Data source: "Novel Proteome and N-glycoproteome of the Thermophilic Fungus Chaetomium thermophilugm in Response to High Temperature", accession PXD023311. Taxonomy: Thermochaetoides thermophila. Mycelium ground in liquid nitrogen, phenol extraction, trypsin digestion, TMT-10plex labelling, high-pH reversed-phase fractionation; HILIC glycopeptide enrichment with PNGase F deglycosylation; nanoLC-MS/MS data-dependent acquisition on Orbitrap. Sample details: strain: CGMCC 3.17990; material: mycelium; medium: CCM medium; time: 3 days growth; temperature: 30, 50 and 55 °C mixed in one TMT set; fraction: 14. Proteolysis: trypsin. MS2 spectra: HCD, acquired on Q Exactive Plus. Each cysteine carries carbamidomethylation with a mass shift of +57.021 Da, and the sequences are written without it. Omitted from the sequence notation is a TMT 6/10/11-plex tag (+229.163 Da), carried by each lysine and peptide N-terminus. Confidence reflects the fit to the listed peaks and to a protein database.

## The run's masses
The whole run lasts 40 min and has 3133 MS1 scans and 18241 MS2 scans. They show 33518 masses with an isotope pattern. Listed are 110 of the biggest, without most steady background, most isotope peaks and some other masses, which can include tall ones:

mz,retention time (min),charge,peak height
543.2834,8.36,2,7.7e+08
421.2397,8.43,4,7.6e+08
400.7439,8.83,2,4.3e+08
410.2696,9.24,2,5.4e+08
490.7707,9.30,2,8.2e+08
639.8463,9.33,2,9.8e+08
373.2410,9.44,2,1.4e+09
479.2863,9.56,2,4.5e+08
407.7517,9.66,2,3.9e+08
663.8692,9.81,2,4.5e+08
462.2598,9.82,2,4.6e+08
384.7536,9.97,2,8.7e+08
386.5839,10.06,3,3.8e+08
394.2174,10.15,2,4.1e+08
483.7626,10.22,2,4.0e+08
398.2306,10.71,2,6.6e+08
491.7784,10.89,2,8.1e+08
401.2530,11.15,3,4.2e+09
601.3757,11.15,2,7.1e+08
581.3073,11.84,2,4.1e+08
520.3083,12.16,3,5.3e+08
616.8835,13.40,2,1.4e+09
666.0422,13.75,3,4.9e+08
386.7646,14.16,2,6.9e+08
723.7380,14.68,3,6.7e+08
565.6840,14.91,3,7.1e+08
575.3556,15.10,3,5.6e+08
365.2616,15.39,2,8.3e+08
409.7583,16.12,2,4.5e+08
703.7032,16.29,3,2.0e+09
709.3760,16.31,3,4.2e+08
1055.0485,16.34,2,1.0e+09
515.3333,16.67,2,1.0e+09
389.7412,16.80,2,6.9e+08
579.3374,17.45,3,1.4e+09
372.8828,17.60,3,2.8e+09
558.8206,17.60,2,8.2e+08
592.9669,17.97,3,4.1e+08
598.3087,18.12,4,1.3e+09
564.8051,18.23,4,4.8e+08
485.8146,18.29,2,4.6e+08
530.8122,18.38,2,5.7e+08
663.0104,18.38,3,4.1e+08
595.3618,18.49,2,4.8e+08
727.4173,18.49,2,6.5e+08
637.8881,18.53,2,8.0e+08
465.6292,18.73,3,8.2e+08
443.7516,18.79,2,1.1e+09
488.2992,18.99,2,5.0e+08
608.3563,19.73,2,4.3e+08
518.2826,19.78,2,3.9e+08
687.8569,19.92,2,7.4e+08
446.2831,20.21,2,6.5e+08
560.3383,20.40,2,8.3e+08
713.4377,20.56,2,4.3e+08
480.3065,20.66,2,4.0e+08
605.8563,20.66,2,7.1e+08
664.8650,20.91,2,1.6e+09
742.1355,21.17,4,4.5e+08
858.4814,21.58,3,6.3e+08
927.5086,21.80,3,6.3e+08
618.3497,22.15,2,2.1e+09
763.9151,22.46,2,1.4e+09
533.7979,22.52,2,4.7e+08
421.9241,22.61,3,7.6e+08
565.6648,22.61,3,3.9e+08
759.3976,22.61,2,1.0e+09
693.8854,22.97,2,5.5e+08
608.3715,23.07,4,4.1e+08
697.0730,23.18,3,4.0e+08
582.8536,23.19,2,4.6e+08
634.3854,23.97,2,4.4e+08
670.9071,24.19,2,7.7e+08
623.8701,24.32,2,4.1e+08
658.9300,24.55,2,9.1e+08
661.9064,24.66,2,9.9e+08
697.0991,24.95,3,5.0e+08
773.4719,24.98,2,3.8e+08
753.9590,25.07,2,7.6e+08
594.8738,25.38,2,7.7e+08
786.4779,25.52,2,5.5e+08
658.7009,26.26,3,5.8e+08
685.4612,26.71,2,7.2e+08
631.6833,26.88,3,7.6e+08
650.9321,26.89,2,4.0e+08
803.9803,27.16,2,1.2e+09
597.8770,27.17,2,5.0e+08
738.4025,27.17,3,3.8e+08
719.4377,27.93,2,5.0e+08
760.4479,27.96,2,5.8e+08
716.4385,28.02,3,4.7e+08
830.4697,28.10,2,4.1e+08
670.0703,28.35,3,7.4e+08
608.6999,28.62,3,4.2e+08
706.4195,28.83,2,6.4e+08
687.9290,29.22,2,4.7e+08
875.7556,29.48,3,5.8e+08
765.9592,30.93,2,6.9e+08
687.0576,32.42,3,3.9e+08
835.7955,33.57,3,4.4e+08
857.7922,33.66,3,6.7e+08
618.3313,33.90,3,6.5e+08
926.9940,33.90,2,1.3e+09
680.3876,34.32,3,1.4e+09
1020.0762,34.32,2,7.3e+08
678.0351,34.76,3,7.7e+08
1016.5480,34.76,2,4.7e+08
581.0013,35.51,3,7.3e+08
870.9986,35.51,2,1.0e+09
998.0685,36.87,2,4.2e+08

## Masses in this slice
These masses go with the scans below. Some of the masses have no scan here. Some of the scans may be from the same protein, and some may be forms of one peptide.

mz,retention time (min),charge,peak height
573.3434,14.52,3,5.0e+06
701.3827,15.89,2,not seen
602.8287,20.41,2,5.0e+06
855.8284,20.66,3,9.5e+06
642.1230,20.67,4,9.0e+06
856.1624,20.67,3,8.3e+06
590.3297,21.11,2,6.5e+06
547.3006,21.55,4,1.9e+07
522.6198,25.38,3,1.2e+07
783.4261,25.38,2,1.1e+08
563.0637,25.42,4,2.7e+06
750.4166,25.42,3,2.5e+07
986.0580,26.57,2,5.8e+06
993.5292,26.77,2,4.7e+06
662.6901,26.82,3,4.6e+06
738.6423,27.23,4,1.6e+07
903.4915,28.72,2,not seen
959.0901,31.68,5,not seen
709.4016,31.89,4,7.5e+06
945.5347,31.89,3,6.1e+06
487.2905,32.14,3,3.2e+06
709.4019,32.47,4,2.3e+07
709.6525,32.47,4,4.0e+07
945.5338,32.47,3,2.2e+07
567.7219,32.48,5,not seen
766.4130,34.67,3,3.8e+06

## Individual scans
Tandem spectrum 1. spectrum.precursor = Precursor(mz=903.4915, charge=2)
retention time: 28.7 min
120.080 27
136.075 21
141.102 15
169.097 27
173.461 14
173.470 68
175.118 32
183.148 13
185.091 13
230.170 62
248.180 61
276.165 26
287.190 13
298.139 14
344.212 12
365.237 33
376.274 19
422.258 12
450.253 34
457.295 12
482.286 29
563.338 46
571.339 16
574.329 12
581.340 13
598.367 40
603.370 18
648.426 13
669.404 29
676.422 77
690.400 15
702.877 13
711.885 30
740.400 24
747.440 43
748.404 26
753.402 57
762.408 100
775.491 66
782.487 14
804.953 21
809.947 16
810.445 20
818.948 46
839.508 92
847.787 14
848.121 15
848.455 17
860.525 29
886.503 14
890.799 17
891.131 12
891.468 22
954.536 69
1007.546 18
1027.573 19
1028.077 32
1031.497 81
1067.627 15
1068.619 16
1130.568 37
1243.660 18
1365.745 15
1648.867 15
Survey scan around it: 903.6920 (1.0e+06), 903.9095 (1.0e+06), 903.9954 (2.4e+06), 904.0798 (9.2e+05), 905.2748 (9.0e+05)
Call: GYLIVPGLEETETR, probability 99%
From: histone acetyltransferase (CTHT_0050310, G0SCV1, Chaetomium thermophilum)
Assigned peaks:
136.075 → Imm-Y
175.118 → y1+
230.170 → tag ion
276.165 → y2+
287.190 → b1+
422.258 → a2+
450.253 → b2+
563.338 → b3+
648.426 → a4+
676.422 → b4+
775.491 → b5+
1031.497 → y9+
1130.568 → y10+
1243.660 → y11+

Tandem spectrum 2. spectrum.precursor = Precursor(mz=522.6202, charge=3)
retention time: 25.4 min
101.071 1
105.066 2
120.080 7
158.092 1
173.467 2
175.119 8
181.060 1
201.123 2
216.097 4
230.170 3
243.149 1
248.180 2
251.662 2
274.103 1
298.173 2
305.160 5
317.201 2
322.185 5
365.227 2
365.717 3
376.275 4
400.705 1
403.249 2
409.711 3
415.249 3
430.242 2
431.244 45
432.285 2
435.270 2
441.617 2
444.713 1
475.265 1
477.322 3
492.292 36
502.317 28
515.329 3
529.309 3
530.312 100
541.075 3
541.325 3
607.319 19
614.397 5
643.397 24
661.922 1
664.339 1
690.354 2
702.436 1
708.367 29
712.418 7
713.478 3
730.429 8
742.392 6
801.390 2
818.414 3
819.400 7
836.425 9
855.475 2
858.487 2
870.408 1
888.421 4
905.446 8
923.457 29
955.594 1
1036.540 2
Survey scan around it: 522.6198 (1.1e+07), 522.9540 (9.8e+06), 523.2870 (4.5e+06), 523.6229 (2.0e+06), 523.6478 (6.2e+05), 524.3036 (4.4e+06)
Call: SNVLSQTDGLFR, probability 99%
From: homoisocitrate dehydrogenase (CTHT_0055150, G0SBX6, Chaetomium thermophilum)
Assigned peaks:
101.071 → Imm-Q
120.080 → Imm-F
158.092 → y1-NH3+
175.119 → y1+
201.123 → int. LS
216.097 → int. SQ
230.170 → tag ion
274.103 → int. TDG
305.160 → y2-NH3+
317.201 → b1+
322.185 → y2+
403.249 → a2+
409.711 → y7-H2O++
431.244 → b2+
435.270 → y3+
475.265 → y4-NH3+
492.292 → y4+
502.317 → a3+
530.312 → b3+
607.319 → y5+
643.397 → b4+
690.354 → y6-H2O+
702.436 → a5+
708.367 → y6+
712.418 → b5-H2O+
730.429 → b5+
818.414 → y7-H2O+
819.400 → y7-NH3+
836.425 → y7+
858.487 → b6+
905.446 → y8-H2O+
923.457 → y8+
1036.540 → y9+

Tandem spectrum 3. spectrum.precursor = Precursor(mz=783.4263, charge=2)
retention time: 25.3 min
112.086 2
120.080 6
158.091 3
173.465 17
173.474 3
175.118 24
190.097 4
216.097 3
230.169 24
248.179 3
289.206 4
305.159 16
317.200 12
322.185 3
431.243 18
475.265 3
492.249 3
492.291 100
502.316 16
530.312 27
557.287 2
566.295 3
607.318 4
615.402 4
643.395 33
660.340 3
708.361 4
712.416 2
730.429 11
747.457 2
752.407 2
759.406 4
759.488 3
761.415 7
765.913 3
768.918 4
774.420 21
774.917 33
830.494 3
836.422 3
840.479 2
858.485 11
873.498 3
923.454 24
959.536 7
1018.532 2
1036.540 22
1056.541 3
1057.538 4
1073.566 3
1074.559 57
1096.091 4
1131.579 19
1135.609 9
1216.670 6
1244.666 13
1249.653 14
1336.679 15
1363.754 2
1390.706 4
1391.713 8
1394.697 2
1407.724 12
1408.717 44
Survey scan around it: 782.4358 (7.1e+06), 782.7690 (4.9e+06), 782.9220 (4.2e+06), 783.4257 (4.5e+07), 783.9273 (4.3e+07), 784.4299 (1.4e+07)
Same neutral mass as scan 2, at another charge and at about the same time. The peaks in common include scan 2's y1+, y2+, y4+, y5+, y6+, y7+, y8+ and y9+.
Call: SNVLSQTDGLFR, probability 99%
From: homoisocitrate dehydrogenase (CTHT_0055150, G0SBX6, Chaetomium thermophilum)
Assigned peaks:
112.086 → Imm-R-NH3
120.080 → Imm-F
158.091 → y1-NH3+
175.118 → y1+
216.097 → int. SQ
230.169 → tag ion
289.206 → a1+
305.159 → y2-NH3+
317.200 → b1+
322.185 → y2+
431.243 → b2+
475.265 → y4-NH3+
492.291 → y4+
502.316 → a3+
530.312 → b3+
607.318 → y5+
615.402 → a4+
643.395 → b4+
708.361 → y6+
712.416 → b5-H2O+
730.429 → b5+
774.420 → prec-H2O++
774.917 → prec-NH3++
830.494 → a6+
836.422 → y7+
840.479 → b6-H2O+
858.485 → b6+
923.454 → y8+
959.536 → b7+
1018.532 → y9-H2O+
1036.540 → y9+
1056.541 → b8-H2O+
1057.538 → b8-NH3+
1074.559 → b8+
1131.579 → b9+
1135.609 → y10+
1216.670 → a10+
1244.666 → b10+
1249.653 → y11+

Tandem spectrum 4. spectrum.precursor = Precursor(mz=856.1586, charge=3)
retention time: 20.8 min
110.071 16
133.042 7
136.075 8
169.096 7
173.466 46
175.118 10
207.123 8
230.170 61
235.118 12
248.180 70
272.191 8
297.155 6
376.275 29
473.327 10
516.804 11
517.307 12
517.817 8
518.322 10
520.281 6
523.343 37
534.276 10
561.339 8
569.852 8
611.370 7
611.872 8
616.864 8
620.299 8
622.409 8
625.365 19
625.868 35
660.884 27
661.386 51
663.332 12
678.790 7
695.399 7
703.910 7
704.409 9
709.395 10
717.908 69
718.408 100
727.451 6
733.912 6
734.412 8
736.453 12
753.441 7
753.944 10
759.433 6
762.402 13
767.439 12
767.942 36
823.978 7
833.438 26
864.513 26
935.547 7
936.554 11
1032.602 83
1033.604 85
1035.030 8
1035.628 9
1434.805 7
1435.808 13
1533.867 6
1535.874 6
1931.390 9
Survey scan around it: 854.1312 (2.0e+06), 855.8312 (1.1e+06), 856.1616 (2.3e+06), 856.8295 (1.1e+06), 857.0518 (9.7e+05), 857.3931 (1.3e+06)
Call: KFTAQSQANVPAGANVFK picked at isotope +1, probability 90%
From: Putative ATP-binding cassette (ABC) transporter protein (CTHT_0046530, G0S9N5, Chaetomium thermophilum)
Assigned peaks:
230.170 → tag ion
297.155 → int. PAGA
376.275 → y1+
516.804 → y8++
517.307 → y8++ M+1
517.817 → b5++
518.322 → b5++ M+1
523.343 → y2+
561.339 → b6++
622.409 → y3+
625.365 → b7++
625.868 → b7++ M+1
660.884 → b8++
661.386 → b8++ M+1
709.395 → b9-NH3++
717.908 → b9++
718.408 → b9++ M+1
736.453 → y4+
767.439 → b10++
767.942 → b10++ M+1
864.513 → y6+
935.547 → y7+
936.554 → y7+ M+1
1032.602 → y8+
1033.604 → y8+ M+1
1434.805 → b9+
1435.808 → b9+ M+1
1533.867 → b10+

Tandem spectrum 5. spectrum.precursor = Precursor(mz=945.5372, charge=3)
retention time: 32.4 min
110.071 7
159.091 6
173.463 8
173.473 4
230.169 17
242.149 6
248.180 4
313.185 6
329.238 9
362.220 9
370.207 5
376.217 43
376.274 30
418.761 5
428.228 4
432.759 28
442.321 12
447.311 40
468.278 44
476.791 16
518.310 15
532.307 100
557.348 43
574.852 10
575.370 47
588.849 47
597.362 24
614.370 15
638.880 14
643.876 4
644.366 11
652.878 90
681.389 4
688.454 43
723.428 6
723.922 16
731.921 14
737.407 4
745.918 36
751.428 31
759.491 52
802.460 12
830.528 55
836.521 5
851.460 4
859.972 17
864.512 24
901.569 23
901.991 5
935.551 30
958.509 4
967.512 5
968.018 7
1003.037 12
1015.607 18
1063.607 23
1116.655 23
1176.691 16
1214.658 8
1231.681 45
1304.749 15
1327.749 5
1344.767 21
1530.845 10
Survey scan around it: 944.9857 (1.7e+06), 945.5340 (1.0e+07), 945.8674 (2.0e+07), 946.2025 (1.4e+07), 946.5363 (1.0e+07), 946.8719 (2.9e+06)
Call: VLN(deam)GHLAQLQWIDTNAAALQAK, probability 99%
From: Nucleoporin NSP1 (NSP1, G0SBQ3, Chaetomium thermophilum)
Assigned peaks:
110.071 → Imm-H
159.091 → Imm-W
230.169 → tag ion
242.149 → int. QL
313.185 → int. LAQ
329.238 → b1+
370.207 → int. QLQ
376.217 → b5++
376.274 → y1+
428.228 → int. LQW
432.759 → b6++
442.321 → b2+
447.311 → y2+
468.278 → b7++
532.307 → b8++
557.348 → b3+
575.370 → y3+
588.849 → b9++
614.370 → b4+
643.876 → b10-H2O++
644.366 → b10-NH3++
652.878 → b10++
688.454 → y4+
737.407 → b11-NH3++
745.918 → b11++
751.428 → b5+
759.491 → y5+
802.460 → b12++
830.528 → y6+
836.521 → a6+
851.460 → b13-NH3++
859.972 → b13++
864.512 → b6+
901.569 → y7+
901.991 → b14-NH3++
935.551 → b7+
958.509 → b15-H2O++
967.512 → b15++
968.018 → b15++ M+1
1003.037 → b16++
1015.607 → y8+
1063.607 → b8+
1116.655 → y9+
1176.691 → b9+
1214.658 → y10-NH3+
1231.681 → y10+
1304.749 → b10+
1327.749 → y11-NH3+
1344.767 → y11+
1530.845 → y12+

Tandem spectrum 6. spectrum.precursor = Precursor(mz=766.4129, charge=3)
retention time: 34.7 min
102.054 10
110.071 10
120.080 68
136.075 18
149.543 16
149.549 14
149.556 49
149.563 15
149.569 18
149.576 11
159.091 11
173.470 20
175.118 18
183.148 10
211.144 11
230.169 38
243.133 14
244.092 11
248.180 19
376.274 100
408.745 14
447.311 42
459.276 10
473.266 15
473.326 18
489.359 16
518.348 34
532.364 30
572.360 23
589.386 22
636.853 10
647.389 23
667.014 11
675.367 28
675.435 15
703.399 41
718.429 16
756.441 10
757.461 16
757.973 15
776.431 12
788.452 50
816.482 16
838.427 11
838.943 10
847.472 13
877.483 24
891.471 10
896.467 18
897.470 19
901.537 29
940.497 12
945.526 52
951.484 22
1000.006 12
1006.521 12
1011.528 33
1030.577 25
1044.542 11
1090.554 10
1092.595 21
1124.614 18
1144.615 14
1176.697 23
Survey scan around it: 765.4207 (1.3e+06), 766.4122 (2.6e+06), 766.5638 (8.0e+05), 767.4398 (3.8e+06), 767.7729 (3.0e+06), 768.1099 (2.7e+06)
Call: SAALMLEFLNEEEAAAK picked at isotope +2, probability 98%
From: homoisocitrate dehydrogenase (CTHT_0055150, G0SBX6, Chaetomium thermophilum)
Assigned peaks:
102.054 → Imm-E
120.080 → Imm-F
230.169 → tag ion
376.274 → y1+
447.311 → y2+
459.276 → b3+
518.348 → y3+
572.360 → b4+
589.386 → y4+
703.399 → b5+
718.429 → y5+
816.482 → b6+
847.472 → y6+
945.526 → b7+
1090.554 → y8+
1092.595 → b8+

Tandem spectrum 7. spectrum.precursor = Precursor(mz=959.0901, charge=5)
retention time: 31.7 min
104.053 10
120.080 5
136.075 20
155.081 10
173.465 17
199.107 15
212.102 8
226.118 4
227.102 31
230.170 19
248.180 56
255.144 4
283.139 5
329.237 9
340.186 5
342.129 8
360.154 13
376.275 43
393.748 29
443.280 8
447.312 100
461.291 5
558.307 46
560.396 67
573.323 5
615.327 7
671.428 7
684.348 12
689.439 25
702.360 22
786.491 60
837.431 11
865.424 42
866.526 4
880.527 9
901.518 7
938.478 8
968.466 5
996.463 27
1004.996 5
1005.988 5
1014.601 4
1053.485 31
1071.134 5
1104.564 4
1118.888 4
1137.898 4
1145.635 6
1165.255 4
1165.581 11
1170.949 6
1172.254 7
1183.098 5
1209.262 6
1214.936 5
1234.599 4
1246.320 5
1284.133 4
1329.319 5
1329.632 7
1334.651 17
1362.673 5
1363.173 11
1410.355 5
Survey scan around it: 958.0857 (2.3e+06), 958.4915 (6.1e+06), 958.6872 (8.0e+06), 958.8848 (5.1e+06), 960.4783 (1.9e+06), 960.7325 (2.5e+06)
Call: no reliable match

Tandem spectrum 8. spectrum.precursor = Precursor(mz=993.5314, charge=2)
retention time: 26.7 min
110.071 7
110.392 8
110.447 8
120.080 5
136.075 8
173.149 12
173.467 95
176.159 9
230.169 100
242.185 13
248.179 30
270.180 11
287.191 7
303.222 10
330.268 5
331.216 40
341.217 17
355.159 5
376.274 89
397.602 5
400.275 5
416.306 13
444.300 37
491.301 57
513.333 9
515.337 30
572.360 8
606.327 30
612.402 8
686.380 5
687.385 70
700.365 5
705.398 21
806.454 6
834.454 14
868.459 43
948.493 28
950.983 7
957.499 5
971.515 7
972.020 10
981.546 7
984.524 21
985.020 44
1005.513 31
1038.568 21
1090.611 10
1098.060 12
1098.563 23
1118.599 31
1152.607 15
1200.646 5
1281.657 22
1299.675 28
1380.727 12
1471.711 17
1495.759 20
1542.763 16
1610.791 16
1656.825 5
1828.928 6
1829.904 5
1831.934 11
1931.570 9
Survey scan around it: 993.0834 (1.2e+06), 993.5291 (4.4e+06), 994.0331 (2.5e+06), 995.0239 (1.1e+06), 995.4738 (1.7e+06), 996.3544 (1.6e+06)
Call: TIAGDFNGIYVDDK, probability 99%
From: Putative ATP-binding cassette (ABC) transporter protein (CTHT_0046530, G0S9N5, Chaetomium thermophilum)
Assigned peaks:
120.080 → Imm-F
136.075 → Imm-Y
230.169 → tag ion
303.222 → a1+
331.216 → b1+
376.274 → y1+
416.306 → a2+
444.300 → b2+
491.301 → y2+
515.337 → b3+
572.360 → b4+
606.327 → y3+
687.385 → b5+
705.398 → y4+
806.454 → a6+
834.454 → b6+
868.459 → y5+
948.493 → b7+
981.546 → y6+
984.524 → prec-H2O++
985.020 → prec-NH3++
1005.513 → b8+
1038.568 → y7+
1090.611 → a9+
1118.599 → b9+
1152.607 → y8+
1281.657 → b10+
1299.675 → y9+
1380.727 → b11+
1471.711 → y11+
1495.759 → b12+
1542.763 → y12+
1610.791 → b13+

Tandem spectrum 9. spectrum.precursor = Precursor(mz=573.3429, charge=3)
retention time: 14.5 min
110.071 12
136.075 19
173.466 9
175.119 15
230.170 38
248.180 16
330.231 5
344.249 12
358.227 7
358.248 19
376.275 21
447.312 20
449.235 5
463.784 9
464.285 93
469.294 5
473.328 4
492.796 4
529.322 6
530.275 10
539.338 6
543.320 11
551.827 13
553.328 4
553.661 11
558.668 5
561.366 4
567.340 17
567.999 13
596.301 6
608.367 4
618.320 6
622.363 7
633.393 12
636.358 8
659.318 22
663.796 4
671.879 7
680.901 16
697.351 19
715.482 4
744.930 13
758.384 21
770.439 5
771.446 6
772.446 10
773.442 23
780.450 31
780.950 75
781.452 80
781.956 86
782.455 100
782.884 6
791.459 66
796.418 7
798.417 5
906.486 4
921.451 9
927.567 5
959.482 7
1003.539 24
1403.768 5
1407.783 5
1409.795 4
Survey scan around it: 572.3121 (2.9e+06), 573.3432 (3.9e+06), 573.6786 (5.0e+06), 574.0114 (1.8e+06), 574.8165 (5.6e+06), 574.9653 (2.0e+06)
Call: QKPDGTWAK, probability 99%
From: Nucleoporin SEH1 (SEH1, G0S450, Chaetomium thermophilum)
Assigned peaks:
230.170 → tag ion
330.231 → a1+
358.227 → b1+
358.248 → b2++
376.275 → y1+
447.312 → y2+
464.285 → b4++
492.796 → b5++
543.320 → b6++
567.340 → prec-H2O+++
633.393 → y3+
636.358 → b7++
671.879 → b8++
680.901 → y8++
715.482 → b2+
773.442 → y5-H2O+
791.459 → y5+
906.486 → y6+
927.567 → b4+
1003.539 → y7+

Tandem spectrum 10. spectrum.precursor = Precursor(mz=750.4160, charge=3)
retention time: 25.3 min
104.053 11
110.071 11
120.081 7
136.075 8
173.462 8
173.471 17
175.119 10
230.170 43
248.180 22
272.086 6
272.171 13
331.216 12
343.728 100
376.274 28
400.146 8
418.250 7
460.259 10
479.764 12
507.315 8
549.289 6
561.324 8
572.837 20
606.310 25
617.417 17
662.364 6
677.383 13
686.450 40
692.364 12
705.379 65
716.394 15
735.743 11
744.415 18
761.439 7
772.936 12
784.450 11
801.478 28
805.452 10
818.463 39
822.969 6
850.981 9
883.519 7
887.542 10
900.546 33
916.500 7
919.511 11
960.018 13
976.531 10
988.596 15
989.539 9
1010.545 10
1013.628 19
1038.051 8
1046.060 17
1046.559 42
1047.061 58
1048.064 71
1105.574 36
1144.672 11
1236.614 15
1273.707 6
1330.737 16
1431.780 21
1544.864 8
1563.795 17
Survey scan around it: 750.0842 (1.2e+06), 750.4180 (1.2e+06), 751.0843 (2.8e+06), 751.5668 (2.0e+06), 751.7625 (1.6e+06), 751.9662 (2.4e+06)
Call: TSMGVITGEMLVDGKPR, probability 99%
From: Putative ATP-binding cassette (ABC) transporter protein (CTHT_0046530, G0S9N5, Chaetomium thermophilum)
Assigned peaks:
104.053 → Imm-M
175.119 → y1+
230.170 → tag ion
272.171 → y2+
331.216 → b1+
343.728 → y4++
418.250 → b2+
507.315 → y7++
549.289 → b3+
572.837 → y8++
606.310 → b4+
677.383 → a5+
686.450 → y4+
705.379 → b5+
716.394 → y11++
744.415 → prec-H2O+++
772.936 → y12++
784.450 → y5-NH3+
801.478 → y5+
818.463 → b6+
850.981 → y14++
883.519 → y6-NH3+
900.546 → y6+
916.500 → y15++
919.511 → b7+
960.018 → y16++
976.531 → b8+
989.539 → b15++
1013.628 → y7+
1105.574 → b9+
1144.672 → y8+
1236.614 → b10+
1273.707 → y9+
1330.737 → y10+
1431.780 → y11+
1544.864 → y12+
1563.795 → b13+

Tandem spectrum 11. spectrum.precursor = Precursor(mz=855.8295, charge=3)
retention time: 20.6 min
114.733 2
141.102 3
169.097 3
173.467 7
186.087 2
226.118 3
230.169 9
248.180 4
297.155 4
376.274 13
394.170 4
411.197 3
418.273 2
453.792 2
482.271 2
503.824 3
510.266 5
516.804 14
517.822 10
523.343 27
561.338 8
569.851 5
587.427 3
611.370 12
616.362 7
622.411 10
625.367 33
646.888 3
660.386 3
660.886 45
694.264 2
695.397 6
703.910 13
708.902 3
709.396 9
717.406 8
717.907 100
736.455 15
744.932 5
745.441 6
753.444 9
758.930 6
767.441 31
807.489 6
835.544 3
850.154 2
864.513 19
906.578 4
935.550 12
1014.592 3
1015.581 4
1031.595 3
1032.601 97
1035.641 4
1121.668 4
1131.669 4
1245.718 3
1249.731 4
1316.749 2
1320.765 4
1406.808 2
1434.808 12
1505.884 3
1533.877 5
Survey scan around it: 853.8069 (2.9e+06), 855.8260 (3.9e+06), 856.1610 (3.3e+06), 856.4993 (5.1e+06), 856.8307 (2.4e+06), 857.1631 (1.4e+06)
Call: KFTAQSQANVPAGANVFK, probability 99%
From: Putative ATP-binding cassette (ABC) transporter protein (CTHT_0046530, G0S9N5, Chaetomium thermophilum)
Assigned peaks:
141.102 → int. PA-CO
169.097 → int. PA
186.087 → int. AN
226.118 → int. PAG
230.169 → tag ion
297.155 → int. PAGA
376.274 → y1+
411.197 → int. PAGAN
418.273 → b3++
453.792 → b4++
510.266 → int. PAGANV
516.804 → y8++
517.822 → b5++
523.343 → y2+
561.338 → b6++
587.427 → b1+
616.362 → b7-H2O++
622.411 → y3+
625.367 → b7++
660.886 → b8++
708.902 → b9-H2O++
709.396 → b9-NH3++
717.907 → b9++
736.455 → y4+
758.930 → b10-NH3++
767.441 → b10++
807.489 → y5+
835.544 → b3+
850.154 → prec-NH3+++
864.513 → y6+
906.578 → b4+
935.550 → y7+
1015.581 → y8-NH3+
1032.601 → y8+
1121.668 → b6+
1131.669 → y9+
1245.718 → y10+
1249.731 → b7+
1316.749 → y11+
1320.765 → b8+
1406.808 → a9+
1434.808 → b9+
1505.884 → a10+
1533.877 → b10+

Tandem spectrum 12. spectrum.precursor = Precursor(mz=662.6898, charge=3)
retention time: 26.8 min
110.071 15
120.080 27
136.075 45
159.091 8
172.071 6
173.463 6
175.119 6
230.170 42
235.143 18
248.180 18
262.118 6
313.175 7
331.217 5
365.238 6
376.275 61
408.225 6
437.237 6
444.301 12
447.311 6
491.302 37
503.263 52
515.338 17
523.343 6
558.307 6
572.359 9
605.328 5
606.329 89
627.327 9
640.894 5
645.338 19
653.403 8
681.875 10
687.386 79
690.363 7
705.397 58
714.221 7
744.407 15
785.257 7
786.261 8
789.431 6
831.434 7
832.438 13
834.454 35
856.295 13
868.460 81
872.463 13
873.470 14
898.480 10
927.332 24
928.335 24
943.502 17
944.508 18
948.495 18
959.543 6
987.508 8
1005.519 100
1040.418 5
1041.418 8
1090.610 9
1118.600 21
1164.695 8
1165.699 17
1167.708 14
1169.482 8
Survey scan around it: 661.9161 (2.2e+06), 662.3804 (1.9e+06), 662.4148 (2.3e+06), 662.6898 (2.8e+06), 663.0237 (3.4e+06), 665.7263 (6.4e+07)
Same neutral mass as scan 8, at another charge and at about the same time. Recurring here: scan 8's b7+, b8+, b9+, y1+, y2+, y3+, y4+ and y5+.
Call: TIAGDFNGIYVDDK, probability 99%
From: Putative ATP-binding cassette (ABC) transporter protein (CTHT_0046530, G0S9N5, Chaetomium thermophilum)
Assigned peaks:
120.080 → Imm-F
136.075 → Imm-Y
172.071 → int. NG
230.170 → tag ion
262.118 → int. FN
331.217 → b1+
376.275 → y1+
444.301 → b2+
491.302 → y2+
515.338 → b3+
572.359 → b4+
606.329 → y3+
687.386 → b5+
705.397 → y4+
834.454 → b6+
868.460 → y5+
948.495 → b7+
987.508 → b8-H2O+
1005.519 → b8+
1090.610 → a9+
1118.600 → b9+

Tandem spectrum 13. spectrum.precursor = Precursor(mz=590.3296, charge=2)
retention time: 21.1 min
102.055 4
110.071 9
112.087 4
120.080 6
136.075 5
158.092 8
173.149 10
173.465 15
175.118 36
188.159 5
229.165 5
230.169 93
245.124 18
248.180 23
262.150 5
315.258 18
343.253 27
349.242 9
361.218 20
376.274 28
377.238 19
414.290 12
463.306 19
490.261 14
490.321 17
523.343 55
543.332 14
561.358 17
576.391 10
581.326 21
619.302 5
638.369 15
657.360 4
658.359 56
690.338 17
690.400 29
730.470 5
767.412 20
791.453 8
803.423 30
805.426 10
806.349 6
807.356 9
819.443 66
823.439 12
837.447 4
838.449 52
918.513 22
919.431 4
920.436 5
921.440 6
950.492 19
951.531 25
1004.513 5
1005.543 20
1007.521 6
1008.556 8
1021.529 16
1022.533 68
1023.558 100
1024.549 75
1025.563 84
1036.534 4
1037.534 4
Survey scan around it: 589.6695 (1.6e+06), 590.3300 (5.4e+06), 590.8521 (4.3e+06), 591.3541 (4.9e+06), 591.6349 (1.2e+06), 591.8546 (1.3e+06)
Call: FLAEEVSR, probability 99%
From: Radical SAM core domain-containing protein (CTHT_0030640, G0S444, Chaetomium thermophilum)
Assigned peaks:
102.055 → Imm-E
112.087 → Imm-R-NH3
120.080 → Imm-F
158.092 → y1-NH3+
175.118 → y1+
230.169 → tag ion
245.124 → y2-NH3+
262.150 → y2+
349.242 → a1+
361.218 → y3+
377.238 → b1+
490.261 → y4+
490.321 → b2+
561.358 → b3+
581.326 → prec-H2O++
619.302 → y5+
690.338 → y6+
690.400 → b4+
791.453 → a5+
803.423 → y7+
819.443 → b5+
918.513 → b6+
1005.543 → b7+

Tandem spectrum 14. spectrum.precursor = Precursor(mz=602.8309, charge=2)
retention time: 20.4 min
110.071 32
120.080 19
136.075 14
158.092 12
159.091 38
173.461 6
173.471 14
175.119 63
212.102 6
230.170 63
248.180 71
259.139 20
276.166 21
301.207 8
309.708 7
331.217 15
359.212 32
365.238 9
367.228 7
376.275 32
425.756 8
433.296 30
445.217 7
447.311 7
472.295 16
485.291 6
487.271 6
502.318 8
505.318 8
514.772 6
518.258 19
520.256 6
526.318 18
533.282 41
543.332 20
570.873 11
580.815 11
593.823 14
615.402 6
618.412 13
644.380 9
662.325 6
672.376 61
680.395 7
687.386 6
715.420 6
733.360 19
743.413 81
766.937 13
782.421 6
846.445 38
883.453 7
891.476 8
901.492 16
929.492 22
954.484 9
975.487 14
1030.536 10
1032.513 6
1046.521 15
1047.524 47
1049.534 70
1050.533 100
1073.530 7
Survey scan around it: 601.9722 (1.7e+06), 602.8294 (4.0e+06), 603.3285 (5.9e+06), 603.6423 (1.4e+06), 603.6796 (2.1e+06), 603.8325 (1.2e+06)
Call: EIAEAWTR, probability 99%
From: Histidinol-phosphatase (CTHT_0038850, G0S3U1, Chaetomium thermophilum)
Assigned peaks:
158.092 → y1-NH3+
159.091 → Imm-W
175.119 → y1+
230.170 → tag ion
259.139 → y2-NH3+
276.166 → y2+
331.217 → a1+
359.212 → b1+
445.217 → y3-NH3+
472.295 → b2+
533.282 → y4+
543.332 → b3+
593.823 → prec-H2O++
644.380 → a4+
662.325 → y5+
672.376 → b4+
715.420 → a5+
733.360 → y6+
743.413 → b5+
846.445 → y7+
901.492 → a6+
929.492 → b6+
1030.536 → b7+

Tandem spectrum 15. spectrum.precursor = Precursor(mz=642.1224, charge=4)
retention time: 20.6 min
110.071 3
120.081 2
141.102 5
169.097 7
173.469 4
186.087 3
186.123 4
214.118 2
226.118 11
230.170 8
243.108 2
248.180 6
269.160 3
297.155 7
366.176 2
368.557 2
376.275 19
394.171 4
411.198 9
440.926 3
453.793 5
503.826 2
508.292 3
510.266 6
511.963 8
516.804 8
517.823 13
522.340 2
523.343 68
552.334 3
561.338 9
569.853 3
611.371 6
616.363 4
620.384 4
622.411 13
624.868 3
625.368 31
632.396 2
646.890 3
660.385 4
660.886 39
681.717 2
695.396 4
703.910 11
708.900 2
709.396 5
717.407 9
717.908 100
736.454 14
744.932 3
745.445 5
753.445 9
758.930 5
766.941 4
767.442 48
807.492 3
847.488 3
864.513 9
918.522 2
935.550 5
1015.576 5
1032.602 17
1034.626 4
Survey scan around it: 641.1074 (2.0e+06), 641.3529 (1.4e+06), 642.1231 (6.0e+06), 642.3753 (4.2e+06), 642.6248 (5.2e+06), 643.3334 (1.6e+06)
Same neutral mass as scan 11, in a different charge state and at about the same time. Recurring here: scan 11's y2+, y3+, y4+, y5+, y6+, y7+, y8+ and y8++.
Call: KFTAQSQANVPAGANVFK, probability 99%
From: Putative ATP-binding cassette (ABC) transporter protein (CTHT_0046530, G0S9N5, Chaetomium thermophilum)
Assigned peaks:
120.081 → Imm-F
141.102 → int. PA-CO
169.097 → int. PA
186.087 → int. AN
186.123 → int. NV-CO
214.118 → int. NV
226.118 → int. PAG
230.170 → tag ion
243.108 → int. GAN
297.155 → int. PAGA
376.275 → y1+
411.198 → int. PAGAN
453.793 → b4++
508.292 → y8-NH3++
510.266 → int. PAGANV
516.804 → y8++
517.823 → b5++
523.343 → y2+
552.334 → b6-H2O++
561.338 → b6++
616.363 → b7-H2O++
622.411 → y3+
625.368 → b7++
660.886 → b8++
708.900 → b9-H2O++
709.396 → b9-NH3++
717.908 → b9++
736.454 → y4+
758.930 → b10-NH3++
767.442 → b10++
807.492 → y5+
847.488 → y6-NH3+
864.513 → y6+
918.522 → y7-NH3+
935.550 → y7+
1015.576 → y8-NH3+
1032.602 → y8+

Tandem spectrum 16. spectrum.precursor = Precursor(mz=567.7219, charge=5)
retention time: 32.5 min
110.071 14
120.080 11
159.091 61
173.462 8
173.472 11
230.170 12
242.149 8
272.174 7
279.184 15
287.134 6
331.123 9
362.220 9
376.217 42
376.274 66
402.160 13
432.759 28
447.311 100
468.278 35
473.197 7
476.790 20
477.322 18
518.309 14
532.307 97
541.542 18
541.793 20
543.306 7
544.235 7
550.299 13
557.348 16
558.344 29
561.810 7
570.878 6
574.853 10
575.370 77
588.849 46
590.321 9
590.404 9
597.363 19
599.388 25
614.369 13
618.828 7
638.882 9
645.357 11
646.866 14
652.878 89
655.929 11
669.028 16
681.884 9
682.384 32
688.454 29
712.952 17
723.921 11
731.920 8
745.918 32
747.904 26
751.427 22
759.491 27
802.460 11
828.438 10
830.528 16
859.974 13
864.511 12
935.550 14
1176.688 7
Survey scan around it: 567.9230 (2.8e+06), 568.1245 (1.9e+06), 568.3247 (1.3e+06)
Same neutral mass as scan 5, in a different charge state and at about the same time. Shared peaks include that scan's b12++, b13++, y1+, y2+, y3+, y4+, y5+ and y6+.
Call: VLN(deam)GHLAQLQWIDTNAAALQAK, probability 95%
From: Nucleoporin NSP1 (NSP1, G0SBQ3, Chaetomium thermophilum)
Assigned peaks:
110.071 → Imm-H
159.091 → Imm-W
230.170 → tag ion
242.149 → int. QL
287.134 → int. TNA
331.123 → int. DTN
376.217 → b5++
376.274 → y1+
402.160 → int. DTNA
432.759 → b6++
447.311 → y2+
468.278 → b7++
532.307 → b8++
557.348 → b3+
558.344 → y3-NH3+
575.370 → y3+
588.849 → b9++
614.369 → b4+
652.878 → b10++
688.454 → y4+
745.918 → b11++
751.427 → b5+
759.491 → y5+
802.460 → b12++
830.528 → y6+
859.974 → b13++
864.511 → b6+
935.550 → b7+
1176.688 → b9+

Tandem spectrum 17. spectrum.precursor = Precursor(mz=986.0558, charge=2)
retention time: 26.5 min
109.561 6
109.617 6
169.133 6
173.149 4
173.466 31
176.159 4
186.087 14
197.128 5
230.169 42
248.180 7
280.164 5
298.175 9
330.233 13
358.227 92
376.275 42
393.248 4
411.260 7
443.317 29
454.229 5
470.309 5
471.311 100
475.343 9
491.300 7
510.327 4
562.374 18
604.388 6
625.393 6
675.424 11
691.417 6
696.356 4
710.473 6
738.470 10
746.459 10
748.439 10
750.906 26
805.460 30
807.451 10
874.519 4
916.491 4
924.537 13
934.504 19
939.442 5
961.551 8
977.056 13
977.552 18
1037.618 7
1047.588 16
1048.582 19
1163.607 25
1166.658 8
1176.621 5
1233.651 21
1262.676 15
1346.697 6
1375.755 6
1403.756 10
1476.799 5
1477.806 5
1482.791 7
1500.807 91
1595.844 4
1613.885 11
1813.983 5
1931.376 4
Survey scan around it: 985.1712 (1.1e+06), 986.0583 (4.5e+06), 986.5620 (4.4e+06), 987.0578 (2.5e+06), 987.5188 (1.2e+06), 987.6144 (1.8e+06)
Call: QIPGLGEIEGGESVK, probability 99%
From: Putative carbohydrate binding protein (CTHT_0019080, G0S2Z5, Chaetomium thermophilum)
Assigned peaks:
230.169 → tag ion
330.233 → a1+
358.227 → b1+
376.275 → y1+
443.317 → a2+
454.229 → int. PGLGE
471.311 → b2+
475.343 → y2+
562.374 → y3+
691.417 → y4+
710.473 → a5+
738.470 → b5+
748.439 → y5+
750.906 → y13++
805.460 → y6+
807.451 → y14++
916.491 → y7-H2O+
924.537 → b7+
934.504 → y7+
977.056 → prec-H2O++
977.552 → prec-NH3++
1037.618 → b8+
1047.588 → y8+
1048.582 → y8+ M+1
1166.658 → b9+
1176.621 → y9+
1233.651 → y10+
1403.756 → y12+
1482.791 → y13-H2O+
1500.807 → y13+
1595.844 → b14+
1613.885 → y14+

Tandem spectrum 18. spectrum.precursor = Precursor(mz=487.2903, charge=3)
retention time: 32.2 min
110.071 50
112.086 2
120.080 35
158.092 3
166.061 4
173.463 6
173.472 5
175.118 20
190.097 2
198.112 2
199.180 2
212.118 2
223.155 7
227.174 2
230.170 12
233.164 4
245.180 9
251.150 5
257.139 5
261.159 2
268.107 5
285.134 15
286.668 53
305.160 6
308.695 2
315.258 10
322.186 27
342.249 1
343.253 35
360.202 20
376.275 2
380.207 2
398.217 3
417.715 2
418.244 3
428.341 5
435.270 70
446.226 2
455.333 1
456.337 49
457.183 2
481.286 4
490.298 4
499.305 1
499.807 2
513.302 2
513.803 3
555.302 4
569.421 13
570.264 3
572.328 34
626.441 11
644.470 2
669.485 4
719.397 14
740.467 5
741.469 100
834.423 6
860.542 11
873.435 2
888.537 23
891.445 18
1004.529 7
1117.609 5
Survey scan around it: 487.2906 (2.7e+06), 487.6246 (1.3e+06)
Call: IILGDFHIFR, probability 99%
From: Putative microtubule motor protein (CTHT_0062530, G0SE58, Chaetomium thermophilum)
Assigned peaks:
110.071 → Imm-H
112.086 → Imm-R-NH3
120.080 → Imm-F
158.092 → y1-NH3+
175.118 → y1+
199.180 → int. IL-CO
223.155 → int. HI-CO
227.174 → int. IL
230.170 → tag ion
233.164 → int. IF-CO
251.150 → int. HI
257.139 → int. FH-CO
261.159 → int. IF
285.134 → int. FH
286.668 → y4++
305.160 → y2-NH3+
315.258 → a1+
322.186 → y2+
343.253 → b1+
360.202 → y5++
398.217 → int. FHI
417.715 → y6++
418.244 → y3-NH3+
428.341 → a2+
435.270 → y3+
446.226 → y7++
456.337 → b2+
457.183 → int. GDFH
481.286 → prec-H2O+++
513.302 → b7++
513.803 → b7++ M+1
555.302 → y4-NH3+
569.421 → b3+
572.328 → y4+
626.441 → b4+
719.397 → y5+
741.469 → b5+
834.423 → y6+
860.542 → a6+
873.435 → y7-H2O+
888.537 → b6+
891.445 → y7+
1004.529 → y8+
1117.609 → y9+

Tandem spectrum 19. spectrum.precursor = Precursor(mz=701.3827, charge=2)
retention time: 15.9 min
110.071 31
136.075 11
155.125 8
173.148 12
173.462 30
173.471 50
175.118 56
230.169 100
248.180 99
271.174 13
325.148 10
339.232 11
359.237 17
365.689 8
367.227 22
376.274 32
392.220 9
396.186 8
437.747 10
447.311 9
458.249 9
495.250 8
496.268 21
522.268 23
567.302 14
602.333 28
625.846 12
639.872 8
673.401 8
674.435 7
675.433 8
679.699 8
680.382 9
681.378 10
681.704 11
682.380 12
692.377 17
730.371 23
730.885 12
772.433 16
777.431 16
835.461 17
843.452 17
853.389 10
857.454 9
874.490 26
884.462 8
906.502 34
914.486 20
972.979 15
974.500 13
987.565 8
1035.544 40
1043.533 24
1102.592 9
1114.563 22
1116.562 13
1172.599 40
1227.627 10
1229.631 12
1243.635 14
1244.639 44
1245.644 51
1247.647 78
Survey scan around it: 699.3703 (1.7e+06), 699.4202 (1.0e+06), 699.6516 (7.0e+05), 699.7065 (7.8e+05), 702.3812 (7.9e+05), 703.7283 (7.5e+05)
Call: HEAYLAEAIR, probability 90%
From: Histidinol-phosphatase (CTHT_0038850, G0S3U1, Chaetomium thermophilum)
Assigned peaks:
110.071 → Imm-H
136.075 → Imm-Y
175.118 → y1+
230.169 → tag ion
271.174 → y2-NH3+
339.232 → a1+
359.237 → y3+
367.227 → b1+
496.268 → b2+
522.268 → b7++
567.302 → b3+
692.377 → prec-H2O++
730.371 → b4+
835.461 → y7+
843.452 → b5+
906.502 → y8+
914.486 → b6+
1035.544 → y9+
1043.533 → b7+
1114.563 → b8+

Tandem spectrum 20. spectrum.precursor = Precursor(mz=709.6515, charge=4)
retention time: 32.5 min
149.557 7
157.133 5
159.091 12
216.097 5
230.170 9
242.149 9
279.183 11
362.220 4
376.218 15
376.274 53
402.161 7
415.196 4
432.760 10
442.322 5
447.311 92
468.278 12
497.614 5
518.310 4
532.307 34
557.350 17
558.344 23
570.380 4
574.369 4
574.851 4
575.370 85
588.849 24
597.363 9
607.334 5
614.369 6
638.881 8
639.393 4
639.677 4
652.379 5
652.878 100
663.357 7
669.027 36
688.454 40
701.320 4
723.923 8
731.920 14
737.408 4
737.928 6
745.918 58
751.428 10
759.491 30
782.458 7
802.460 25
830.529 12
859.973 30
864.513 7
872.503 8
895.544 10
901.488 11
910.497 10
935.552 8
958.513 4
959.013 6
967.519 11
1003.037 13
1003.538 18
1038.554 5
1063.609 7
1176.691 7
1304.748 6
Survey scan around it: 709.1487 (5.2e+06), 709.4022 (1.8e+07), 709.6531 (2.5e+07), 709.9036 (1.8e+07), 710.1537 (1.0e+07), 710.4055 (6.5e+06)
Call: VLN(deam)GHLAQLQWIDTNAAALQAK picked at isotope +1, probability 90%
From: Nucleoporin NSP1 (NSP1, G0SBQ3, Chaetomium thermophilum)
Assigned peaks:
159.091 → Imm-W
216.097 → int. TN
230.170 → tag ion
242.149 → int. QL
376.218 → b5++
376.274 → y1+
402.161 → int. DTNA
415.196 → int. WID
432.760 → b6++
442.322 → b2+
447.311 → y2+
468.278 → b7++
532.307 → b8++
557.350 → b3+
558.344 → y3-NH3+
575.370 → y3+
588.849 → b9++
607.334 → y10-H2O++
614.369 → b4+
652.878 → b10++
688.454 → y4+
737.408 → b11-NH3++
745.918 → b11++
751.428 → b5+
759.491 → y5+
802.460 → b12++
830.529 → y6+
859.973 → b13++
864.513 → b6+
901.488 → b14-H2O++
910.497 → b14++
935.552 → b7+
958.513 → b15-H2O++
959.013 → b15-NH3++
967.519 → b15++
1003.037 → b16++
1003.538 → b16++ M+1
1038.554 → b17++
1063.609 → b8+
1176.691 → b9+
1304.748 → b10+

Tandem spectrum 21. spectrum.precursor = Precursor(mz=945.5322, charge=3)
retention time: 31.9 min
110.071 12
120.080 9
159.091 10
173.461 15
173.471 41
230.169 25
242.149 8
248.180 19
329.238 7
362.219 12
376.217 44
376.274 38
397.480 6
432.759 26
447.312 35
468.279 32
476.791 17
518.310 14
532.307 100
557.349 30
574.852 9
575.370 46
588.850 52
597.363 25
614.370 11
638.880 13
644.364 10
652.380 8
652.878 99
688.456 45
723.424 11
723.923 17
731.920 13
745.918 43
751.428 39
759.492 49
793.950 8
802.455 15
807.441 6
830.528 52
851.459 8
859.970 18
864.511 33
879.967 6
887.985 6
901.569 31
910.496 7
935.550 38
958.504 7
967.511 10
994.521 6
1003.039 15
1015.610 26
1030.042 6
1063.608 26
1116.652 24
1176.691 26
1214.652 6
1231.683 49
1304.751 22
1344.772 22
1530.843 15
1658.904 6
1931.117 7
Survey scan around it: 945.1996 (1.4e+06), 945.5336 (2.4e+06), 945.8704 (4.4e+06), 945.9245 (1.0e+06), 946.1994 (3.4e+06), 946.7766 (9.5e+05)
Same neutral mass as scan 16, at another charge. Recurring here: scan 16's b12++, b13++, y1+, y2+, y3+, y4+, y5+ and y6+.
Call: VLN(deam)GHLAQLQWIDTNAAALQAK, probability 98%
From: Nucleoporin NSP1 (NSP1, G0SBQ3, Chaetomium thermophilum)
Assigned peaks:
110.071 → Imm-H
159.091 → Imm-W
230.169 → tag ion
242.149 → int. QL
329.238 → b1+
376.217 → b5++
376.274 → y1+
432.759 → b6++
447.312 → y2+
468.279 → b7++
532.307 → b8++
557.349 → b3+
575.370 → y3+
588.850 → b9++
614.370 → b4+
644.364 → b10-NH3++
652.878 → b10++
688.456 → y4+
745.918 → b11++
751.428 → b5+
759.492 → y5+
793.950 → b12-NH3++
802.455 → b12++
830.528 → y6+
851.459 → b13-NH3++
859.970 → b13++
864.511 → b6+
901.569 → y7+
910.496 → b14++
935.550 → b7+
958.504 → b15-H2O++
967.511 → b15++
994.521 → b16-NH3++
1003.039 → b16++
1015.610 → y8+
1030.042 → b17-NH3++
1063.608 → b8+
1116.652 → y9+
1176.691 → b9+
1214.652 → y10-NH3+
1231.683 → y10+
1304.751 → b10+
1344.772 → y11+
1530.843 → y12+
1658.904 → y13+

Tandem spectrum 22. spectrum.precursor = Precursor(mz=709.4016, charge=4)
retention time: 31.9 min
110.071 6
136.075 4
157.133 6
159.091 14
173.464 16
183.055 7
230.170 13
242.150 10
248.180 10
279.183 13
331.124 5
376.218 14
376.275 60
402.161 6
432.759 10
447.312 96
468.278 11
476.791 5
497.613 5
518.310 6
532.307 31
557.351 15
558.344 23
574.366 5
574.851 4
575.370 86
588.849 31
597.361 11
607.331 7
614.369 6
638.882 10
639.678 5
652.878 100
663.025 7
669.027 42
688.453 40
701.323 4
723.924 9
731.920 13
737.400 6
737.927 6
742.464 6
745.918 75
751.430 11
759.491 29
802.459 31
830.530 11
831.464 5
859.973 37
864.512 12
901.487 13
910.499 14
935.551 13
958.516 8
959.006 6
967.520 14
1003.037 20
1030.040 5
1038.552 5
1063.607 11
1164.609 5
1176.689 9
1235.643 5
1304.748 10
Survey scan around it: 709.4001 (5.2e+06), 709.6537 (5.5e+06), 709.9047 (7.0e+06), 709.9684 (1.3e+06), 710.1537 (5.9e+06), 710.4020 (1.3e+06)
Same neutral mass as scan 21, at another charge and at about the same time. The peaks in common include scan 21's b15++, b16++, y1+, y2+, y3+, y4+, y5+ and y6+.
Call: VLN(deam)GHLAQLQWIDTNAAALQAK, probability 95%
From: Nucleoporin NSP1 (NSP1, G0SBQ3, Chaetomium thermophilum)
Assigned peaks:
110.071 → Imm-H
159.091 → Imm-W
230.170 → tag ion
242.150 → int. QL
331.124 → int. DTN
376.218 → b5++
376.275 → y1+
402.161 → int. DTNA
432.759 → b6++
447.312 → y2+
468.278 → b7++
532.307 → b8++
557.351 → b3+
558.344 → y3-NH3+
575.370 → y3+
588.849 → b9++
614.369 → b4+
652.878 → b10++
688.453 → y4+
737.400 → b11-NH3++
742.464 → y5-NH3+
745.918 → b11++
751.430 → b5+
759.491 → y5+
802.459 → b12++
830.530 → y6+
859.973 → b13++
864.512 → b6+
901.487 → b14-H2O++
910.499 → b14++
935.551 → b7+
958.516 → b15-H2O++
959.006 → b15-NH3++
967.520 → b15++
1003.037 → b16++
1030.040 → b17-NH3++
1038.552 → b17++
1063.607 → b8+
1176.689 → b9+
1304.748 → b10+

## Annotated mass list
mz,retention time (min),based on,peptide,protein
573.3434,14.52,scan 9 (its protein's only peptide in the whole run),QKPDGTWAK,SEH1 (rests on one peptide)
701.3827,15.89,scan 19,HEAYLAEAIR,Histidinol-phosphatase (G0S3U1)
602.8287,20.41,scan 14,EIAEAWTR,Histidinol-phosphatase (G0S3U1)
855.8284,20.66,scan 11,KFTAQSQANVPAGANVFK,Putative ATP-binding cassette (ABC) transporter protein (G0S9N5)
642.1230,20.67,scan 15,KFTAQSQANVPAGANVFK,Putative ATP-binding cassette (ABC) transporter protein (G0S9N5)
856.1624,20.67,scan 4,KFTAQSQANVPAGANVFK picked at isotope +1,Putative ATP-binding cassette (ABC) transporter protein (G0S9N5)
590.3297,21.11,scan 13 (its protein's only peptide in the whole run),FLAEEVSR,Radical SAM core domain-containing protein (G0S444) (rests on one peptide)
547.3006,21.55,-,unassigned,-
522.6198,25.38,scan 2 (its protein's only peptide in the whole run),SNVLSQTDGLFR,homoisocitrate dehydrogenase (G0SBX6) (rests on one peptide)
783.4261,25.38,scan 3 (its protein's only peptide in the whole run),SNVLSQTDGLFR,homoisocitrate dehydrogenase (G0SBX6) (rests on one peptide)
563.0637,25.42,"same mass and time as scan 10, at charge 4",TSMGVITGEMLVDGKPR,Putative ATP-binding cassette (ABC) transporter protein (G0S9N5)
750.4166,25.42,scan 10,TSMGVITGEMLVDGKPR,Putative ATP-binding cassette (ABC) transporter protein (G0S9N5)
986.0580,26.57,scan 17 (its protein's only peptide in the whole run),QIPGLGEIEGGESVK,Putative carbohydrate binding protein (G0S2Z5) (rests on one peptide)
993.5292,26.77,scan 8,TIAGDFNGIYVDDK,Putative ATP-binding cassette (ABC) transporter protein (G0S9N5)
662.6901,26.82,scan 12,TIAGDFNGIYVDDK,Putative ATP-binding cassette (ABC) transporter protein (G0S9N5)
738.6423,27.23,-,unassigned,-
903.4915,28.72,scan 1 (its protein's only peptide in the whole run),GYLIVPGLEETETR,histone acetyltransferase (G0SCV1) (rests on one peptide)
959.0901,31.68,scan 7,unassigned,-
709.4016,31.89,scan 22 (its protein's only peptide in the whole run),VLN(deam)GHLAQLQWIDTNAAALQAK,NSP1 (rests on one peptide)
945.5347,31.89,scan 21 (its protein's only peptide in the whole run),VLN(deam)GHLAQLQWIDTNAAALQAK,NSP1 (rests on one peptide)
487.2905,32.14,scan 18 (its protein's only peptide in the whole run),IILGDFHIFR,Putative microtubule motor protein (G0SE58) (rests on one peptide)
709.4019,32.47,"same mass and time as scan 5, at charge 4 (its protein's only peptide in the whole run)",VLN(deam)GHLAQLQWIDTNAAALQAK,NSP1 (rests on one peptide)
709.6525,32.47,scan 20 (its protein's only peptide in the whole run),VLN(deam)GHLAQLQWIDTNAAALQAK picked at isotope +1,NSP1 (rests on one peptide)
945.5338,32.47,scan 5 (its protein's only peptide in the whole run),VLN(deam)GHLAQLQWIDTNAAALQAK,NSP1 (rests on one peptide)
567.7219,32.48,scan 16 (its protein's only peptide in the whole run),VLN(deam)GHLAQLQWIDTNAAALQAK,NSP1 (rests on one peptide)
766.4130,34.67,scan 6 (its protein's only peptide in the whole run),SAALMLEFLNEEEAAAK picked at isotope +2,homoisocitrate dehydrogenase (G0SBX6) (rests on one peptide)

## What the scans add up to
- Scans 2, 3 and 6: 2 peptides of homoisocitrate dehydrogenase (CTHT_0055150, G0SBX6, Chaetomium thermophilum). These scans cover residues 195-206 and 307-323 of its 359 residues.
- Scans 4, 8, 10, 11, 12 and 15: 3 peptides of Putative ATP-binding cassette (ABC) transporter protein (CTHT_0046530, G0S9N5, Chaetomium thermophilum). These scans cover residues 112-129, 245-258 and 960-976 of its 1552 residues.
- Scans 14 and 19: 2 peptides of Histidinol-phosphatase (CTHT_0038850, G0S3U1, Chaetomium thermophilum). These scans cover residues 68-77 and 244-251 of its 316 residues.